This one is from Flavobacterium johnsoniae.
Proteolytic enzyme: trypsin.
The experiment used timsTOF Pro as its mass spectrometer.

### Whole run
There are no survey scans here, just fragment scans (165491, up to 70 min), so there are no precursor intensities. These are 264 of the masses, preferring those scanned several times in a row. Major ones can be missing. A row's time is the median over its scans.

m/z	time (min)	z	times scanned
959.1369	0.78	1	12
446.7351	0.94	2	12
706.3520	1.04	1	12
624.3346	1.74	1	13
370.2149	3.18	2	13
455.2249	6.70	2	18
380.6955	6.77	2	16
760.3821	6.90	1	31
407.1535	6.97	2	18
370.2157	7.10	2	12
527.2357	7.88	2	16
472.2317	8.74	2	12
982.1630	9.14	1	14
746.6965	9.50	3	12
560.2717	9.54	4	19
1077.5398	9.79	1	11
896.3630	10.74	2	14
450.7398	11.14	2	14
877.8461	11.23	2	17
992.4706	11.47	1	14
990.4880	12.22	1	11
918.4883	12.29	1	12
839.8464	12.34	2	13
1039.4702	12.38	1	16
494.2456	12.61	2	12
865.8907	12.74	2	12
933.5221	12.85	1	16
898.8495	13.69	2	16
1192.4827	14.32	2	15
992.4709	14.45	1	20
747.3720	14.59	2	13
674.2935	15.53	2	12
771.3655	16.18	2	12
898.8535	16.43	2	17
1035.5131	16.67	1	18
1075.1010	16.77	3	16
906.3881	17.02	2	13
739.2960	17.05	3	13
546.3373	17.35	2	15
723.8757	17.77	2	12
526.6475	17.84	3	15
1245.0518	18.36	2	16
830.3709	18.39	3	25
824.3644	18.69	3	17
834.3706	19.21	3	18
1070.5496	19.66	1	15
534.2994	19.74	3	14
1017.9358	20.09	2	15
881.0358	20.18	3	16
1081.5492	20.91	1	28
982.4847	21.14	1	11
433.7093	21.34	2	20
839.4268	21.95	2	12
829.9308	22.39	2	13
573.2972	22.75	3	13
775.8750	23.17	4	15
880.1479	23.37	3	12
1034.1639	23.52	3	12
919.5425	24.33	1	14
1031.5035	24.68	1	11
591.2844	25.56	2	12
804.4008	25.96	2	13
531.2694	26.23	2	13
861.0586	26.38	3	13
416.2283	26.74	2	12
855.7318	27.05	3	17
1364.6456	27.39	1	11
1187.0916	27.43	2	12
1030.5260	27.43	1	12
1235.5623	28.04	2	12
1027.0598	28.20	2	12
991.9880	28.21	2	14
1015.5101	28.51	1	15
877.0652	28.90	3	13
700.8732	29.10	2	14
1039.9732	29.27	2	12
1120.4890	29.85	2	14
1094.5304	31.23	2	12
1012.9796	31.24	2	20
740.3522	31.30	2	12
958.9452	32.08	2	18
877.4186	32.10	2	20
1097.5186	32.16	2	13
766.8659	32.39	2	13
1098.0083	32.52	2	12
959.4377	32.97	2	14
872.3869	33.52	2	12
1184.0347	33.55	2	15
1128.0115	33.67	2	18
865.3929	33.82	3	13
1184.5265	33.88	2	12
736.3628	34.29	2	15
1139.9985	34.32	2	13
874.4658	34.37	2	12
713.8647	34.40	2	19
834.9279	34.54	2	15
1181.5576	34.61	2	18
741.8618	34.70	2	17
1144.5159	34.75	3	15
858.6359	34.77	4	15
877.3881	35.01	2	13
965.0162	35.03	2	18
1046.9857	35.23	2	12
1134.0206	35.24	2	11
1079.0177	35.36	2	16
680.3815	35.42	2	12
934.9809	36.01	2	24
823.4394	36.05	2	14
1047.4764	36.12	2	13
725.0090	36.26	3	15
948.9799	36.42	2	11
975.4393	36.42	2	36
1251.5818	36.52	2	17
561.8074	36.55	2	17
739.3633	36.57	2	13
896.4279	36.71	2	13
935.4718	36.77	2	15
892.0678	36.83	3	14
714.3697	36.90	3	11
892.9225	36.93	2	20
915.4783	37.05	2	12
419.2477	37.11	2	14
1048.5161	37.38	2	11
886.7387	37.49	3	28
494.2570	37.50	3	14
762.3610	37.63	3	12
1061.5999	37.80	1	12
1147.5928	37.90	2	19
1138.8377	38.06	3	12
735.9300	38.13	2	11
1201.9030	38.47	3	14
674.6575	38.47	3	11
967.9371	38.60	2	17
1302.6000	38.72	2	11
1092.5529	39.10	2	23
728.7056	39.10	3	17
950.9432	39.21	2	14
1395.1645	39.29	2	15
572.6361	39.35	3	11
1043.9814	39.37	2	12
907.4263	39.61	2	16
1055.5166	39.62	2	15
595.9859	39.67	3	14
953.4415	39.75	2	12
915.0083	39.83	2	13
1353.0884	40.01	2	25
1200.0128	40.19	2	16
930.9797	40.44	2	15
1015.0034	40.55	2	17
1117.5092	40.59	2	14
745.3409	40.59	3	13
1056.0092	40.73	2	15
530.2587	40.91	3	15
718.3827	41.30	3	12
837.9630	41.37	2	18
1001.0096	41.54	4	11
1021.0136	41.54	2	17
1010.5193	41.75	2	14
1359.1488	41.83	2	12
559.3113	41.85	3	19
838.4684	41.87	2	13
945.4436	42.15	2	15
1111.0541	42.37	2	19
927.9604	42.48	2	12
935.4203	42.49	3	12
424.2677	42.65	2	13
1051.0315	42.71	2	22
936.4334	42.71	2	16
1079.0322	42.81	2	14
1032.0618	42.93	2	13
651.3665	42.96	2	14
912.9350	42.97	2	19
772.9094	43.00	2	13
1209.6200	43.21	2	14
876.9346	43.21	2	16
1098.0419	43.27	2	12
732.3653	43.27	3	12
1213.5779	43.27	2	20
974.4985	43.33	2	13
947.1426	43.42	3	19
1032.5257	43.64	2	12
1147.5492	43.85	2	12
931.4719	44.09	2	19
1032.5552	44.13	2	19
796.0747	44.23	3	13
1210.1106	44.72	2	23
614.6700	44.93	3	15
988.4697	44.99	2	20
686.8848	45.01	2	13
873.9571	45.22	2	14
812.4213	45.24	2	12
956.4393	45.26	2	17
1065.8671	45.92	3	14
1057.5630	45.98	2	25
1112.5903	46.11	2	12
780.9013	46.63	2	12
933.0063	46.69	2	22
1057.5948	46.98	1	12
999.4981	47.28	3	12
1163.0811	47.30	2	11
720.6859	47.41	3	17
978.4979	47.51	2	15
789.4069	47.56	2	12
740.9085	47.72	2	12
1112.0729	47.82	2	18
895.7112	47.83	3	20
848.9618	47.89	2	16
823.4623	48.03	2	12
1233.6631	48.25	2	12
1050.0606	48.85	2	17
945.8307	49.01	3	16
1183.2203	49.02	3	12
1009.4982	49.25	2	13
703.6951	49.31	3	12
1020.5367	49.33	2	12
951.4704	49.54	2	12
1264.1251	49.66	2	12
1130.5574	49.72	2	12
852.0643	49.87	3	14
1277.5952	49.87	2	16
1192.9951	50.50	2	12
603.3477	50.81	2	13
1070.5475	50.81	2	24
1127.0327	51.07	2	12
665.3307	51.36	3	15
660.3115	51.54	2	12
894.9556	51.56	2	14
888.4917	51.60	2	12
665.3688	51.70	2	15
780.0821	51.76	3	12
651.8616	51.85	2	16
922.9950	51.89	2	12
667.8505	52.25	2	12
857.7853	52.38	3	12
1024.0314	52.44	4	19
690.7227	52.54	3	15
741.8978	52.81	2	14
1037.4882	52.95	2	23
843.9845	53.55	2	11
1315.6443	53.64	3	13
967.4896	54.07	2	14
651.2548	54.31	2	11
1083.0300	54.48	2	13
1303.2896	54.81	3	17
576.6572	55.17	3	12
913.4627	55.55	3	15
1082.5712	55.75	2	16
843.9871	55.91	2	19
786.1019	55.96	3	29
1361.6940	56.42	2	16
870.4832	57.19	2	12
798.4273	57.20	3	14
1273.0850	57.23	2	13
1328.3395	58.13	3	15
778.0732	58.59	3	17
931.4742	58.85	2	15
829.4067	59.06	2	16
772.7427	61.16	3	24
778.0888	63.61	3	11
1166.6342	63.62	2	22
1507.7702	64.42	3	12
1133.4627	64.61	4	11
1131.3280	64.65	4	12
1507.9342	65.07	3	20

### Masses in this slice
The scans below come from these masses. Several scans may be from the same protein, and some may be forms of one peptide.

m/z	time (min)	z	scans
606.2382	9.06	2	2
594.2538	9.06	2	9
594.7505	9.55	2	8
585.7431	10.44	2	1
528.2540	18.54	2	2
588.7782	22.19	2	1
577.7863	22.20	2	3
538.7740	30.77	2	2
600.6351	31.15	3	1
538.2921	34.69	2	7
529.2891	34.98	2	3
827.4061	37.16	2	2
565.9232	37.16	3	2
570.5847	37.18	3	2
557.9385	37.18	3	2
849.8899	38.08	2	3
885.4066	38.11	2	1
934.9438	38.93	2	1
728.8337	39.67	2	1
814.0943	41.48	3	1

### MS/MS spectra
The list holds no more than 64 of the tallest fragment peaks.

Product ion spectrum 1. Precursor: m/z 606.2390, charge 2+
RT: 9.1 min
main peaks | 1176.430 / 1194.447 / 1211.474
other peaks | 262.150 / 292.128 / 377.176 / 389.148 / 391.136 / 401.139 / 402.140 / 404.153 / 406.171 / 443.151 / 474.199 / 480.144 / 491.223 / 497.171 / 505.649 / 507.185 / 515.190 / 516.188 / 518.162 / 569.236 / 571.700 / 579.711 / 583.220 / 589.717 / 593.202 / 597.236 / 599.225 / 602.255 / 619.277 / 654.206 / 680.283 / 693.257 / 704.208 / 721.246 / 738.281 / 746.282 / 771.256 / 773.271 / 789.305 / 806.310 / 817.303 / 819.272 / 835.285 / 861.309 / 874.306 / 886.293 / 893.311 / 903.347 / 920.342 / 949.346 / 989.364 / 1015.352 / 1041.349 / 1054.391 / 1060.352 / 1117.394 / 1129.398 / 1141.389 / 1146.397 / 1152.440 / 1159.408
Candidates: unassigned

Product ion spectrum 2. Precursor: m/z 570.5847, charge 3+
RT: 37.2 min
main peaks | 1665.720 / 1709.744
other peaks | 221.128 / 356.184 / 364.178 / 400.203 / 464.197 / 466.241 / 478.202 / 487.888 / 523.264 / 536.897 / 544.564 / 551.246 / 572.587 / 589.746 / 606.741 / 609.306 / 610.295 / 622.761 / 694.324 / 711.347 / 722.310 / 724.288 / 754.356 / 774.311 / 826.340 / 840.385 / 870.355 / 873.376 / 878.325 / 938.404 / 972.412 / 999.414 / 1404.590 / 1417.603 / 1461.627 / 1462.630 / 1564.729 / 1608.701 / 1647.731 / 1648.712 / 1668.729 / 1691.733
Candidates:
  TFGINALDETSGYQR and a calcium ion in place of two protons (+37.947 Da), position not fixed by the fragments (confidence 90%)
Protein: SusC-like TonB-dependent receptor (Fjoh_0403, A5FMY7)
Peaks accounted for: y3+ = 466.241, y4+ = 523.264, y5+ = 610.295, y6+ = 711.347, y7+ = 840.385, y12+ = 1404.590, y13+ = 1461.627, y14+ = 1608.701, b8+ = 870.355, b9+ = 999.414, y6-NH3+ = 694.324, y13-H2O++ = 722.310, a2+ = 221.128, precursor+ = 1709.744, y13+ 13C = 1462.630

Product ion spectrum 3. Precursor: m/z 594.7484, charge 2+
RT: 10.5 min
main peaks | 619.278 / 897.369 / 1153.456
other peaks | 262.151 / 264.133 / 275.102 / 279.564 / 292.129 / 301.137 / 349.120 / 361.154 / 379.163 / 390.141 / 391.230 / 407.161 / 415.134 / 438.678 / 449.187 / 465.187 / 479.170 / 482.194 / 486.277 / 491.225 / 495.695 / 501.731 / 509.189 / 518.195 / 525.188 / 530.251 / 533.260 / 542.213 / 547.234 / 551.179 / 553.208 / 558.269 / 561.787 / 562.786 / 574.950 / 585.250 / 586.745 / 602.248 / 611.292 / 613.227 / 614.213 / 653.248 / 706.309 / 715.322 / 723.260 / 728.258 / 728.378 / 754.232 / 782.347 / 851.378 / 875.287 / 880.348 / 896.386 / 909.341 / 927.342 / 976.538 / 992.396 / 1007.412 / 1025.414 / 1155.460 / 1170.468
Candidates:
  YQN[+0.9840]YQNDSR (confidence 99%)
Protein: SusC-like TonB-dependent receptor (Fjoh_0403, A5FMY7)
Peaks accounted for: y2+ = 262.151, y4+ = 491.225, y5+ = 619.278, y6+ = 782.347, y7+ = 897.369, y7++ = 449.187, y8+ = 1025.414, b2+ = 292.129, b3+ = 407.161, b7+ = 927.342, y5-NH3+ = 602.248, y5-H2O++ = 301.137, y7-NH3+ = 880.348, y8-H2O+ = 1007.412, b2-NH3+ = 275.102, b7-H2O+ = 909.341, a2+ = 264.133, a3+ = 379.163

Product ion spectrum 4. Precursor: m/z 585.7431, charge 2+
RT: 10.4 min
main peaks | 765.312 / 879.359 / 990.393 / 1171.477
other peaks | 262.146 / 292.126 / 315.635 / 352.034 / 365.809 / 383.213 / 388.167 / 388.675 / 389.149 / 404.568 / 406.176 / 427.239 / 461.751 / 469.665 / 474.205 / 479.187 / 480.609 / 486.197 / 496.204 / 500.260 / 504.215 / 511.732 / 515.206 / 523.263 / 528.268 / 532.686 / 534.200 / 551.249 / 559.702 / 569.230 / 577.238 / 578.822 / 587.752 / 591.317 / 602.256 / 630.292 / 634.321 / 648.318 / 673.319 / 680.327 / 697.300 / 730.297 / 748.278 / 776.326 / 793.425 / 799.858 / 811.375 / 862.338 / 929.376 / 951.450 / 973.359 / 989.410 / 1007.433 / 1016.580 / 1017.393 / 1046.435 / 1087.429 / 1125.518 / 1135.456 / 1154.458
Relative to scan 3, the neutral mass is about 18.01 Da lighter. Shared peaks include that scan's b2+ and y2+. Moved by the same mass: that scan's y7+ to 879.359.
Candidates:
  YQNYQN[-17.0265]DSR (confidence 70%)
Protein: SusC-like TonB-dependent receptor (Fjoh_0403, A5FMY7), if the peptide is right
Peaks accounted for: y2+ = 262.146, y5+ = 602.256, y6+ = 765.312, y7+ = 879.359, y8+ = 1007.433, y8++ = 504.215, b2+ = 292.126, b3+ = 406.176, b4+ = 569.230, b5+ = 697.300, y6-NH3+ = 748.278, y7-NH3+ = 862.338, y8-H2O+ = 989.410, y8-NH3+ = 990.393, b3-H2O+ = 388.167, b3-NH3+ = 389.149, precursor-NH3++ = 577.238

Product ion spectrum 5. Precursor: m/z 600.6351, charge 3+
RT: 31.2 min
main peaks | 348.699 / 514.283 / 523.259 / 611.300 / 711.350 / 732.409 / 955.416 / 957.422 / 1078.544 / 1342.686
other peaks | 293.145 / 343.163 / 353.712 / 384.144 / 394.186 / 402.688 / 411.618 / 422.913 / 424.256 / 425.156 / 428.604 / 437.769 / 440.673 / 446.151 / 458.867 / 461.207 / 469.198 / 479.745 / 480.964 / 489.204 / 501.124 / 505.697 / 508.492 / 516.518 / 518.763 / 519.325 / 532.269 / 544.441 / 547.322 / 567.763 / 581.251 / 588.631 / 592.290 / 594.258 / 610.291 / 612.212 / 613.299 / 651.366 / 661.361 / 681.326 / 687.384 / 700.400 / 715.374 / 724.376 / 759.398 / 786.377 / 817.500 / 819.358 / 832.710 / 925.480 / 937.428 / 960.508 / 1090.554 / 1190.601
Against scan 2, this peptide measures about 90.15 Da heavier. The peaks in common include scan 2's y4+, y5+ and y6+. Shifted by that mass: scan 2's b8+ to 960.508 (b9+ here).
Candidates:
  KTFGINALDETSGYQR (confidence 99%)
Protein: SusC-like TonB-dependent receptor (Fjoh_0403, A5FMY7)
Peaks accounted for: y4+ = 523.259, y5+ = 610.291, y6+ = 711.350, y8+ = 955.416, b5+ = 547.322, b6+ = 661.361, b7+ = 732.409, b9+ = 960.508, b11+ = 1190.601, y5-H2O+ = 592.290, y8-H2O++ = 469.198, b7-NH3+ = 715.374, a5+ = 519.325

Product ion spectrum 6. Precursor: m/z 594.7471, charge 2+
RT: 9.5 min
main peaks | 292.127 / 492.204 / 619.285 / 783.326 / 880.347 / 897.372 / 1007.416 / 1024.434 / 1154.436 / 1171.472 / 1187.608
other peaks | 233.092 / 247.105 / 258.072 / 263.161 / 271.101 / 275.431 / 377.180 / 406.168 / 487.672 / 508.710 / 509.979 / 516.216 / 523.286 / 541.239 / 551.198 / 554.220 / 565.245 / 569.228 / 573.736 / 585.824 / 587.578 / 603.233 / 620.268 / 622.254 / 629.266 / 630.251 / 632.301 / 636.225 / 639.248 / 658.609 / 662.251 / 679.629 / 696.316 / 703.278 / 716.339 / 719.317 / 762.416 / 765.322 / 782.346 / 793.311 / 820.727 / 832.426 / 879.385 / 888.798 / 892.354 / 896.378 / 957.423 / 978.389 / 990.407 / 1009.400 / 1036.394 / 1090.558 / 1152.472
Candidates:
  YQNYQN[+0.9840]DSR (confidence 95%)
Protein: SusC-like TonB-dependent receptor (Fjoh_0403, A5FMY7)
Peaks accounted for: y3+ = 377.180, y4+ = 492.204, y5+ = 620.268, y6+ = 783.326, y7+ = 897.372, b2+ = 292.127, b3+ = 406.168, b4+ = 569.228, y5-NH3+ = 603.233, y6-H2O+ = 765.322, y7-NH3+ = 880.347, y8-H2O+ = 1007.416, a4+ = 541.239

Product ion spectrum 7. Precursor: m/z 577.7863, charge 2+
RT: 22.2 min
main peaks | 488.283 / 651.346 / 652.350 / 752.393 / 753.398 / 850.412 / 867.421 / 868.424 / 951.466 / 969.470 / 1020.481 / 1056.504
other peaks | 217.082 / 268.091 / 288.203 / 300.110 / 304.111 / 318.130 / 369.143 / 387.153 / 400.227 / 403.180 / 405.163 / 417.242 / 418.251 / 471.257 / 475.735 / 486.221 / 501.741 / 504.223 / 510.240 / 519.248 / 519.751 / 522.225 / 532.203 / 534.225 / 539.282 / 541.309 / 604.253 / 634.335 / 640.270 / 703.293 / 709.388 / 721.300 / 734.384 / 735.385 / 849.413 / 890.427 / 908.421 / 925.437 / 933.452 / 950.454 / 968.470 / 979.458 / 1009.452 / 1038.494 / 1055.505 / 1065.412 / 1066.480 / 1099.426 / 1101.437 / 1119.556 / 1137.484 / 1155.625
Candidates:
  VSTDTYAEIR (confidence 99%)
Protein: SusC-like TonB-dependent receptor (Fjoh_0403, A5FMY7)
Peaks accounted for: y2+ = 288.203, y3+ = 417.242, y4+ = 488.283, y5+ = 651.346, y6+ = 752.393, y7+ = 867.421, y8+ = 968.470, y9+ = 1055.505, b4+ = 403.180, y4-NH3+ = 471.257, y6-H2O+ = 734.384, y7-H2O+ = 849.413, y8-H2O+ = 950.454, y8-H2O++ = 475.735, y9-H2O++ = 519.248, b5-H2O+ = 486.221, internal TDT = 318.130, internal STDT = 405.163

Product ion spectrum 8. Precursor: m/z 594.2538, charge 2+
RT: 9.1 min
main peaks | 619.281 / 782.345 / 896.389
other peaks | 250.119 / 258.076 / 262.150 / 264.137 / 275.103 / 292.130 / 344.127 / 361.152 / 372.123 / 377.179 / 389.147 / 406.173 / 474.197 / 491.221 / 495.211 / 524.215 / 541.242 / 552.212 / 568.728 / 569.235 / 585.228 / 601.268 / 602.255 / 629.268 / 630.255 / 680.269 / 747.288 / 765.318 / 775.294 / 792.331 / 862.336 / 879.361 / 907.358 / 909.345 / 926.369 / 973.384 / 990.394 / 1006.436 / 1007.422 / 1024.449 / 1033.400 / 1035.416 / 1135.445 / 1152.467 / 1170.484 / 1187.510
Relative to scan 6, this peptide measures about 0.99 Da lighter. Recurring here: that scan's b2+, b3+, b4+ and y3+. Moved by the same mass: scan 6's y4+ to 491.221, y5+ to 619.281, y6+ to 782.345, y7+ to 896.389.
Candidates:
  YQNYQNDSR (confidence 99%)
Protein: SusC-like TonB-dependent receptor (Fjoh_0403, A5FMY7)
Peaks accounted for: y2+ = 262.150, y3+ = 377.179, y4+ = 491.221, y5+ = 619.281, y6+ = 782.345, y7+ = 896.389, y8+ = 1024.449, b2+ = 292.130, b3+ = 406.173, b4+ = 569.235, b7+ = 926.369, y4-NH3+ = 474.197, y5-H2O+ = 601.268, y5-NH3+ = 602.255, y6-NH3+ = 765.318, y7-NH3+ = 879.361, y8-H2O+ = 1006.436, y8-NH3+ = 1007.422, b2-NH3+ = 275.103, b3-NH3+ = 389.147, b4-NH3+ = 552.212, b5-NH3+ = 680.269, b7-NH3+ = 909.345, a2+ = 264.137, a4+ = 541.242, precursor+ = 1187.510

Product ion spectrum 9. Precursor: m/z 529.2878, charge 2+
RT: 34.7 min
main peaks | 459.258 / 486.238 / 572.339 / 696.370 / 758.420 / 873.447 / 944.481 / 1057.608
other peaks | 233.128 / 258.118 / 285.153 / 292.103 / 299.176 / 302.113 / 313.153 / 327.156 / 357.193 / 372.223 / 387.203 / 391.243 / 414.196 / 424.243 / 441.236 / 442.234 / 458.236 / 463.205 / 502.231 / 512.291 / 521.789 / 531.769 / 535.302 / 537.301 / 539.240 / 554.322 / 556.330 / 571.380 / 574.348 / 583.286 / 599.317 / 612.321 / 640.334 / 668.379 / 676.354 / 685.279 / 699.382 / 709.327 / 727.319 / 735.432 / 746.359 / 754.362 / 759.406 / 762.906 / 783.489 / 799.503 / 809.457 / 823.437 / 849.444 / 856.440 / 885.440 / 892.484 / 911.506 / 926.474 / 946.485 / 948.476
Candidates:
  IADWLSAT[-18.0106]AK (confidence 80%)
  IADWLS[-18.0106]ATAK (confidence 5%)
These differ only in where the modification sits.
Protein: SusC-like TonB-dependent receptor (Fjoh_0403, A5FMY7)
Peaks accounted for (first sequence): y4+ = 372.223, y5+ = 459.258, y6+ = 572.339, y7+ = 758.420, y8+ = 873.447, y9+ = 944.481, b4+ = 486.238, b5+ = 599.317, y5-NH3+ = 442.234, y6-H2O+ = 554.322, y9-H2O+ = 926.474, a4+ = 458.236, internal DW = 302.113, internal SAT[-18.0106]A = 313.153, internal WLS = 387.203, internal DWLS = 502.231

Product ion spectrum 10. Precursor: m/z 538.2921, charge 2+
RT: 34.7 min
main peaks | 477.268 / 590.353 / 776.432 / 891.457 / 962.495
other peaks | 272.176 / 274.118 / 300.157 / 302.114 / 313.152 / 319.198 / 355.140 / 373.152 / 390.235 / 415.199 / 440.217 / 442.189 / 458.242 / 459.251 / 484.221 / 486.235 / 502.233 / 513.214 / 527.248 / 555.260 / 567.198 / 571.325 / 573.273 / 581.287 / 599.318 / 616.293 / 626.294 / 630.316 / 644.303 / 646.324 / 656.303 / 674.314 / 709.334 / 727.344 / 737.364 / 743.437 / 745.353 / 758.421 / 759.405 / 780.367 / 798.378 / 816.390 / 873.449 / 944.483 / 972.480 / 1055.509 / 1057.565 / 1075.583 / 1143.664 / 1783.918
Candidates:
  IADWLSATAK (confidence 99%)
Protein: SusC-like TonB-dependent receptor (Fjoh_0403, A5FMY7)
Peaks accounted for: y3+ = 319.198, y4+ = 390.235, y5+ = 477.268, y6+ = 590.353, y7+ = 776.432, y8+ = 891.457, y9+ = 962.495, b3+ = 300.157, b4+ = 486.235, b5+ = 599.318, y7-H2O+ = 758.421, y7-NH3+ = 759.405, y8-H2O+ = 873.449, y9-H2O+ = 944.483, a4+ = 458.242, a5+ = 571.325, precursor+ = 1075.583, internal DW-CO = 274.118, internal DW = 302.114, internal ADW = 373.152, internal DWL = 415.199, internal DWLS = 502.233

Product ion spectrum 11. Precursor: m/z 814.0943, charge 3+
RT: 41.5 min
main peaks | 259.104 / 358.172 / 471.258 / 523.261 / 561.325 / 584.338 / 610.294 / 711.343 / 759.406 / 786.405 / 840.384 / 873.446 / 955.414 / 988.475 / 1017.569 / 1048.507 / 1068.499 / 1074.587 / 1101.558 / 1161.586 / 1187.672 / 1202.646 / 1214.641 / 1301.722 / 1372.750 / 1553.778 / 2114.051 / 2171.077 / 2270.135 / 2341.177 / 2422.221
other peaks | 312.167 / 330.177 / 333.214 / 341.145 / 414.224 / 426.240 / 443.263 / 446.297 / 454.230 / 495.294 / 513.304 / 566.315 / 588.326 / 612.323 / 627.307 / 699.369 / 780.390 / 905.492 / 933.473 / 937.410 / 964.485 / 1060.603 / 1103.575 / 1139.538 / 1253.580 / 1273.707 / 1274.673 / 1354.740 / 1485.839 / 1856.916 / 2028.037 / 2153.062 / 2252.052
Against scan 5, this peptide measures about 640.38 Da heavier. Recurring here: scan 5's y4+, y5+, y6+ and y8+. Shifted by that mass: scan 5's b6+ to 1301.722 (b13+ here).
Candidates:
  VAVGSVAK[+57.0215]TFGINALDETSGYQR (confidence 70%)
Protein: SusC-like TonB-dependent receptor (Fjoh_0403, A5FMY7), if the peptide is right
Peaks accounted for: y4+ = 523.261, y5+ = 610.294, y6+ = 711.343, y7+ = 840.384, y8+ = 955.414, y9+ = 1068.499, y10+ = 1139.538, y11+ = 1253.580, y16+ = 1856.916, y17++ = 964.485, y19+ = 2114.051, y20+ = 2171.077, y21+ = 2270.135, y22+ = 2341.177, b6+ = 513.304, b7+ = 584.338, b10+ = 1017.569, b11+ = 1074.587, b12+ = 1187.672, b13+ = 1301.722, b14+ = 1372.750, b15+ = 1485.839, y8-H2O+ = 937.410, y20-H2O+ = 2153.062, b6-H2O+ = 495.294, b14-H2O+ = 1354.740, internal SVAK[+57.0215] = 443.263

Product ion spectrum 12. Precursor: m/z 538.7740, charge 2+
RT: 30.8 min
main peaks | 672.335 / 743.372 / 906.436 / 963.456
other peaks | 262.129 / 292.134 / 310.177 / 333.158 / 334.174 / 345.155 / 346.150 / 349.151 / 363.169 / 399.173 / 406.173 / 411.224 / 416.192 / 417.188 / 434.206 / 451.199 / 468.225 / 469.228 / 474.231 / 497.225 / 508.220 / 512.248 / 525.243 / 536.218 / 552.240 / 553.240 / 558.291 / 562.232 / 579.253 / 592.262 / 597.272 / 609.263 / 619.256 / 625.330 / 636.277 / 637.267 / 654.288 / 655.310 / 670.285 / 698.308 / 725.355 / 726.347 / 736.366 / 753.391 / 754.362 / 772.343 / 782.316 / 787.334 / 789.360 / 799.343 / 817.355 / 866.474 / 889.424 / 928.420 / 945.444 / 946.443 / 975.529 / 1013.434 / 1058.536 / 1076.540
Candidates:
  IGYANFTYK (confidence 99%)
Protein: SusC-like TonB-dependent receptor (Fjoh_0403, A5FMY7)
Peaks accounted for: y2+ = 310.177, y3+ = 411.224, y4+ = 558.291, y5+ = 672.335, y6+ = 743.372, y7+ = 906.436, y8+ = 963.456, b3+ = 334.174, y5-NH3+ = 655.310, y6-H2O+ = 725.355, y6-NH3+ = 726.347, y8-H2O+ = 945.444, precursor+ = 1076.540, internal ANF = 333.158, internal NFT-H2O = 345.155, internal YAN = 349.151, internal NFT = 363.169, internal GYAN = 406.173, internal ANFT = 434.206

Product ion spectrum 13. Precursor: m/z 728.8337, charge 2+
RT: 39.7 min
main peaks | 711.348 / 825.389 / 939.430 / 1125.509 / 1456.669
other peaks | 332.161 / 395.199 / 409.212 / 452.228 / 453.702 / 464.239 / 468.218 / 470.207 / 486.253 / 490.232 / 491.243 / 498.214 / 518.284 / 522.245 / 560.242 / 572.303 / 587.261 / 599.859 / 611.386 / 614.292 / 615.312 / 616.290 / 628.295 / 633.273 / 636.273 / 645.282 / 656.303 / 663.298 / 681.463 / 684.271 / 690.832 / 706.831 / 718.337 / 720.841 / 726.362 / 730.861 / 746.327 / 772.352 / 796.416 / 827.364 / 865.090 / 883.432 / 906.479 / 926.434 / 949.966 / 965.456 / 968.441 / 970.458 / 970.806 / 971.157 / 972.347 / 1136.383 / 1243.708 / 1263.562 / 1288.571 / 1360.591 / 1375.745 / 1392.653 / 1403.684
Candidates:
  PAYWNNPYFER (confidence 99%)
Protein: SusC-like TonB-dependent receptor (Fjoh_0403, A5FMY7)
Peaks accounted for: y4+ = 614.292, y5+ = 711.348, y6+ = 825.389, y7+ = 939.430, y8+ = 1125.509, y9+ = 1288.571, b3+ = 332.161, b6+ = 746.327, y9-NH3++ = 636.273, precursor+ = 1456.669

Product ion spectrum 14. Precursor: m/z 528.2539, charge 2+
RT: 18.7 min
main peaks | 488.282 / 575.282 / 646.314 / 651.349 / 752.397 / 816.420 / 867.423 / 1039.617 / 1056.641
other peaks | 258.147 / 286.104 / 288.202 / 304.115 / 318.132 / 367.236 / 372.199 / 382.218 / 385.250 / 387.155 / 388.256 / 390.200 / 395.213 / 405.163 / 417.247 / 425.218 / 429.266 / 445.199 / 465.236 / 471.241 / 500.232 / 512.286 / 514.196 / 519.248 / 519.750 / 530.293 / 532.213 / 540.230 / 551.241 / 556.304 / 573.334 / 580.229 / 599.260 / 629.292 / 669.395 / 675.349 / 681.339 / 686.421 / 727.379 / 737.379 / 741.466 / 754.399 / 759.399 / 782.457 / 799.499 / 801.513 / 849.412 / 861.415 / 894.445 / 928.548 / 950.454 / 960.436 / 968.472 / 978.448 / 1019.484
Against scan 7, the neutral mass is about 99.06 Da lighter. Shared peaks include that scan's y2+, y3+, y4+, y5+, y6+, y7+ and y8+. Moved by the same mass: that scan's b4+ to 304.115 (b3+ here).
Candidates:
  STDTYAEIR (confidence 99%)
Protein: SusC-like TonB-dependent receptor (Fjoh_0403, A5FMY7)
Peaks accounted for: y2+ = 288.202, y3+ = 417.247, y4+ = 488.282, y5+ = 651.349, y6+ = 752.397, y7+ = 867.423, y8+ = 968.472, b3+ = 304.115, b4+ = 405.163, y7-H2O+ = 849.412, y8-H2O+ = 950.454, b3-H2O+ = 286.104, b4-H2O+ = 387.155, precursor-H2O++ = 519.248, internal TDT = 318.132

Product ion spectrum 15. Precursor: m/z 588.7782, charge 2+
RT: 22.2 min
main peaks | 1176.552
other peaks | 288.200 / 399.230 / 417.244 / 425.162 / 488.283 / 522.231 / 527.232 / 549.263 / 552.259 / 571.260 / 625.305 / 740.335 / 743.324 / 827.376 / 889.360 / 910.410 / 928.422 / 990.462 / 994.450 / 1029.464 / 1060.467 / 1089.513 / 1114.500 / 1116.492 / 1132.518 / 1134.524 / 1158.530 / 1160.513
Candidates:
  VSTDTYAEIR with a sodium ion in place of a proton (+21.982 Da); the site is not settled (confidence 40%)
Protein: SusC-like TonB-dependent receptor (Fjoh_0403, A5FMY7), if the peptide is right
Peaks accounted for: y2+ = 288.200, y3+ = 417.244, y4+ = 488.283, y8+ = 990.462, b4+ = 425.162, b8+ = 889.360, y3-H2O+ = 399.230, y9-NH3+ = 1060.467, precursor+ = 1176.552

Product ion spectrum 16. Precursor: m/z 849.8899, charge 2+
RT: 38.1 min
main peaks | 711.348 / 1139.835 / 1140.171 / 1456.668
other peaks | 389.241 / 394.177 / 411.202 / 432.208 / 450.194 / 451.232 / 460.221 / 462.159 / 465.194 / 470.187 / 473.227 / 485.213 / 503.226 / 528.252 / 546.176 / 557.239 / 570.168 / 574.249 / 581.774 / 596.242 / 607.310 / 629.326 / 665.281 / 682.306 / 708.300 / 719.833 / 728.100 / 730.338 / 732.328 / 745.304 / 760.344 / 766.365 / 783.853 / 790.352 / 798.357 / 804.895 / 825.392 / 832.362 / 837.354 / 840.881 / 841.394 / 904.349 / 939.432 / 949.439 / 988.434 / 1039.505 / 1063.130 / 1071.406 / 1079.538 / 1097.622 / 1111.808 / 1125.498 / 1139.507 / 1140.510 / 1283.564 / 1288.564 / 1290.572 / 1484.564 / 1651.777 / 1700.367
Relative to scan 13, this peptide measures about 242.11 Da heavier. The peaks in common include that scan's y5+, y6+, y7+ and y9+. Shifted by that mass: that scan's b6+ to 988.434 (b9+ here).
Candidates:
  NGAPAYWNNPYFER (confidence 99%)
Protein: SusC-like TonB-dependent receptor (Fjoh_0403, A5FMY7)
Peaks accounted for: y3+ = 451.232, y5+ = 711.348, y6+ = 825.392, y7+ = 939.432, y9+ = 1288.564, y11+ = 1456.668, b5+ = 411.202, b7+ = 760.344, b9+ = 988.434, y11-H2O++ = 719.833, y13-H2O++ = 783.853, b5-NH3+ = 394.177, b6-NH3+ = 557.239, precursor-H2O++ = 840.881

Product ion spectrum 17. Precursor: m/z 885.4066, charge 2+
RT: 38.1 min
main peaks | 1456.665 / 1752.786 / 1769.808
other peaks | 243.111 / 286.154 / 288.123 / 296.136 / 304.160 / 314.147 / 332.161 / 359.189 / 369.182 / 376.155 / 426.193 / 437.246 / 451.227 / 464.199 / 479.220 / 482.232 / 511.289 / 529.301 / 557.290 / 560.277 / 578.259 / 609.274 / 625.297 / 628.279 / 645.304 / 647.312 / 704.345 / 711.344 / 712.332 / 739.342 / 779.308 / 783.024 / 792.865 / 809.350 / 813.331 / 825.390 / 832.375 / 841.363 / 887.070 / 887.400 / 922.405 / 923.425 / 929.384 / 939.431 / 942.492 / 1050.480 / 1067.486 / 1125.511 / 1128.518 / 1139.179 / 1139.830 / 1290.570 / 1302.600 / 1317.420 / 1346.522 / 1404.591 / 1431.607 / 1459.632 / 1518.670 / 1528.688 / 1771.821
Against scan 16, this peptide measures about 71.03 Da heavier. Shared peaks include that scan's y3+, y5+, y6+, y7+ and y11+. Shifted by that mass: that scan's b5+ to 482.232 (b6+ here).
Candidates:
  ANGAPAYWNNPYFER (confidence 99%)
Protein: SusC-like TonB-dependent receptor (Fjoh_0403, A5FMY7)
Peaks accounted for: y2+ = 304.160, y3+ = 451.227, y5+ = 711.344, y6+ = 825.390, y7+ = 939.431, y8+ = 1125.511, y11+ = 1456.665, y13++ = 792.865, b3+ = 243.111, b4+ = 314.147, b6+ = 482.232, b7+ = 645.304, y2-H2O+ = 286.154, y7-NH3+ = 922.405, y14-NH3++ = 841.363, b4-H2O+ = 296.136, b7-NH3+ = 628.279, precursor+ = 1769.808, internal PAY = 332.161

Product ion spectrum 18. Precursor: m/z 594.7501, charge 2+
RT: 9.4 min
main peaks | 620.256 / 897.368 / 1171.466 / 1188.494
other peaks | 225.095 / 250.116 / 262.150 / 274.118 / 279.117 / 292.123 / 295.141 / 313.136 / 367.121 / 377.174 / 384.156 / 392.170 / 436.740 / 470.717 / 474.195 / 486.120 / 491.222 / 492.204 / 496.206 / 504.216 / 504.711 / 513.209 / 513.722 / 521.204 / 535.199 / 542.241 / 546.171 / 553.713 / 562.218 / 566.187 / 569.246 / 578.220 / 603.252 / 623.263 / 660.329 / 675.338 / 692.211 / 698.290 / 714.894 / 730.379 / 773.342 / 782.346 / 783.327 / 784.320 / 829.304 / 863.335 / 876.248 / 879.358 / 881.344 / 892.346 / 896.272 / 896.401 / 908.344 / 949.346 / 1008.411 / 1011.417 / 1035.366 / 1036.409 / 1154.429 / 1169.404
Same precursor as scan 3. A modification may sit on another residue here, which would move the fragments between the two sites. Shared peaks include scan 3's y2+, y4+ and y7+.
Candidates:
  YQNYQ[+0.9840]NDSR (confidence 60%)
  YQNYQN[+0.9840]DSR (confidence 40%)
These differ only in where the modification sits.
Protein: SusC-like TonB-dependent receptor (Fjoh_0403, A5FMY7)
Peaks accounted for (first sequence): y2+ = 262.150, y3+ = 377.174, y4+ = 491.222, y5+ = 620.256, y6+ = 783.327, y6++ = 392.170, y7+ = 897.368, y8++ = 513.209, b4+ = 569.246, b5+ = 698.290, y4-NH3+ = 474.195, y7-H2O+ = 879.358, y8-NH3+ = 1008.411, y8-H2O++ = 504.216, y8-NH3++ = 504.711, b2-H2O+ = 274.118, precursor+ = 1188.494

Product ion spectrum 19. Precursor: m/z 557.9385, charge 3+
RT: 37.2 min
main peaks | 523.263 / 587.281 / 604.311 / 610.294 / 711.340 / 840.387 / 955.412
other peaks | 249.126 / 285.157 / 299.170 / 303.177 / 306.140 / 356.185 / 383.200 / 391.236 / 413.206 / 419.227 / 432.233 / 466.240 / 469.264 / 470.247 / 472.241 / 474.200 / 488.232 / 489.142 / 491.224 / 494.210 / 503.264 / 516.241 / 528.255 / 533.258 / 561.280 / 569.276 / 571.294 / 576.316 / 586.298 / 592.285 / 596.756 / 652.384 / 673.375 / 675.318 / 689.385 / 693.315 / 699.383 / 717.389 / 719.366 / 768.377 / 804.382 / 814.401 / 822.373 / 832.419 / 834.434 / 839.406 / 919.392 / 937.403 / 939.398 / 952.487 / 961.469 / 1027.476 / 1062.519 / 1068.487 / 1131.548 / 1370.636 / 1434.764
Relative to scan 2, this peptide measures about 37.94 Da lighter. Recurring here: scan 2's y3+, y4+, y5+, y6+ and y7+. Shifted by that mass: scan 2's b8+ to 832.419, b9+ to 961.469.
Candidates:
  TFGINALDETSGYQR (confidence 99%)
Protein: SusC-like TonB-dependent receptor (Fjoh_0403, A5FMY7)
Peaks accounted for: y2+ = 303.177, y3+ = 466.240, y4+ = 523.263, y5+ = 610.294, y6+ = 711.340, y7+ = 840.387, y8+ = 955.412, y9+ = 1068.487, b2+ = 249.126, b3+ = 306.140, b4+ = 419.227, b6+ = 604.311, b7+ = 717.389, b8+ = 832.419, b9+ = 961.469, b10+ = 1062.519, y5-H2O+ = 592.285, y7-H2O+ = 822.373, y8-H2O+ = 937.403, y12-NH3++ = 675.318, b5-NH3+ = 516.241, b6-H2O+ = 586.298, b6-NH3+ = 587.281, b7-H2O+ = 699.383, b8-H2O+ = 814.401, b11-H2O+ = 1131.548, a4+ = 391.236, a6+ = 576.316, internal GIN = 285.157, internal INA = 299.170

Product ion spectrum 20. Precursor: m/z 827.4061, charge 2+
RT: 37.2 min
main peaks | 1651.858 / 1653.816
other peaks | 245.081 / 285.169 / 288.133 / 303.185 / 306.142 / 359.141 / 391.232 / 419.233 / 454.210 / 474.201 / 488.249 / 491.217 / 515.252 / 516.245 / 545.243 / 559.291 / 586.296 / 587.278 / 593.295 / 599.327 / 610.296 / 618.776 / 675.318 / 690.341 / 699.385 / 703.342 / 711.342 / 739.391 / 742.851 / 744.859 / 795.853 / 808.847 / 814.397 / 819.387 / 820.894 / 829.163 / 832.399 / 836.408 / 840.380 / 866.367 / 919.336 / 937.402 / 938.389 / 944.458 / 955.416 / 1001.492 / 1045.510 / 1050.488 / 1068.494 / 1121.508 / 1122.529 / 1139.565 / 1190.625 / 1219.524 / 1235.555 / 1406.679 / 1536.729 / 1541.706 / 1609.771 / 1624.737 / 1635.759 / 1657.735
Candidates: unassigned

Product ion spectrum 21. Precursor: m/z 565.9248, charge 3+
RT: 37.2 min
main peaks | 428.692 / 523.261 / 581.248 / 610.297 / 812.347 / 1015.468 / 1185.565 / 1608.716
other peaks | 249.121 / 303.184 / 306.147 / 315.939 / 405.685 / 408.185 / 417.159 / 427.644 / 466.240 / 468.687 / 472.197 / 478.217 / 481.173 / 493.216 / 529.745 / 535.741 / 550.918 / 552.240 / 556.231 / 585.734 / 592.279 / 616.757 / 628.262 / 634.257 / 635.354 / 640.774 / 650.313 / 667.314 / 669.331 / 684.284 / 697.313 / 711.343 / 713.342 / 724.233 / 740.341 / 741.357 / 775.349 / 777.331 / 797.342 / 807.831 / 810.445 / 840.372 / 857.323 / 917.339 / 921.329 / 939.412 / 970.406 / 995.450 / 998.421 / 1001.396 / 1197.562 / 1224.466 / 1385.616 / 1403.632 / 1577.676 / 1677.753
Candidates: none found

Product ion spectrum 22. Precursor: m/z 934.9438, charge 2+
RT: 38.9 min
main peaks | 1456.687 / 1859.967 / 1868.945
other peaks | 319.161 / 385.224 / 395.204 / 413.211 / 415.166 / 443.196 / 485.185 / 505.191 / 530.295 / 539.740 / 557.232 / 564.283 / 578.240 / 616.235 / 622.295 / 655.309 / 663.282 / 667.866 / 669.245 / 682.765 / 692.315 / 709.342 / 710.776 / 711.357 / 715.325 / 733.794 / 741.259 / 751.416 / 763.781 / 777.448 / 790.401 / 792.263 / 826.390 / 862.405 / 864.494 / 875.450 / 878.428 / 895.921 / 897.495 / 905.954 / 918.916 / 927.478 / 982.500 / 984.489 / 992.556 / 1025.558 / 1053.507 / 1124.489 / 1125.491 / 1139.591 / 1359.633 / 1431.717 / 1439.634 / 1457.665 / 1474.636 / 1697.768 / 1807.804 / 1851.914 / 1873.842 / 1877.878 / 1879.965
Candidates:
  VANGAPAYWNNPYFER (confidence 70%)
Protein: SusC-like TonB-dependent receptor (Fjoh_0403, A5FMY7), if the peptide is right
Peaks accounted for: y5+ = 711.357, y10+ = 1359.633, y11+ = 1456.687, b7-NH3+ = 564.283

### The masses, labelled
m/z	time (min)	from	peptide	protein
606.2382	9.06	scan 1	unknown	-
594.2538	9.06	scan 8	YQNYQNDSR	SusC-like TonB-dependent receptor (A5FMY7)
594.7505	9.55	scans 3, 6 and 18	YQN[+0.9840]YQNDSR	SusC-like TonB-dependent receptor (A5FMY7)
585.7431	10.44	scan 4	YQNYQN[-17.0265]DSR (uncertain)	SusC-like TonB-dependent receptor (A5FMY7), if the peptide is right
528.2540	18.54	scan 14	STDTYAEIR	SusC-like TonB-dependent receptor (A5FMY7)
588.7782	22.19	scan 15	VSTDTYAEIR plus a sodium ion in place of a proton (+21.982 Da), site not determined (only a guess)	SusC-like TonB-dependent receptor (A5FMY7), if the peptide is right
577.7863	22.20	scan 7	VSTDTYAEIR	SusC-like TonB-dependent receptor (A5FMY7)
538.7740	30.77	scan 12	IGYANFTYK	SusC-like TonB-dependent receptor (A5FMY7)
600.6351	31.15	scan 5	KTFGINALDETSGYQR	SusC-like TonB-dependent receptor (A5FMY7)
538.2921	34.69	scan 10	IADWLSATAK	SusC-like TonB-dependent receptor (A5FMY7)
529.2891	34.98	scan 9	IADWLSAT[-18.0106]AK (site uncertain)	SusC-like TonB-dependent receptor (A5FMY7)
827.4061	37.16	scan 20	unknown	-
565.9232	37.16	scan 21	unknown	-
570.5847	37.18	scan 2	TFGINALDETSGYQR plus a calcium ion in place of two protons (+37.947 Da), site not determined	SusC-like TonB-dependent receptor (A5FMY7)
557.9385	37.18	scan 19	TFGINALDETSGYQR	SusC-like TonB-dependent receptor (A5FMY7)
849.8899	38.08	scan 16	NGAPAYWNNPYFER	SusC-like TonB-dependent receptor (A5FMY7)
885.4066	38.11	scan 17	ANGAPAYWNNPYFER	SusC-like TonB-dependent receptor (A5FMY7)
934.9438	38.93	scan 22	VANGAPAYWNNPYFER (uncertain)	SusC-like TonB-dependent receptor (A5FMY7), if the peptide is right
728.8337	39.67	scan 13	PAYWNNPYFER	SusC-like TonB-dependent receptor (A5FMY7)
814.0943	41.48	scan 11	VAVGSVAK[+57.0215]TFGINALDETSGYQR (uncertain)	SusC-like TonB-dependent receptor (A5FMY7), if the peptide is right

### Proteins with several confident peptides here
- Scans 2, 3, 5, 6, 7, 8, 9, 10, 12, 13, 14, 16, 17, 18 and 19: 10 peptides of SusC-like TonB-dependent receptor (Fjoh_0403, A5FMY7). These scans cover residues 475-498, 502-530 and 541-556 of its 1083 residues. Scans 4, 11, 15 and 22 may belong here too.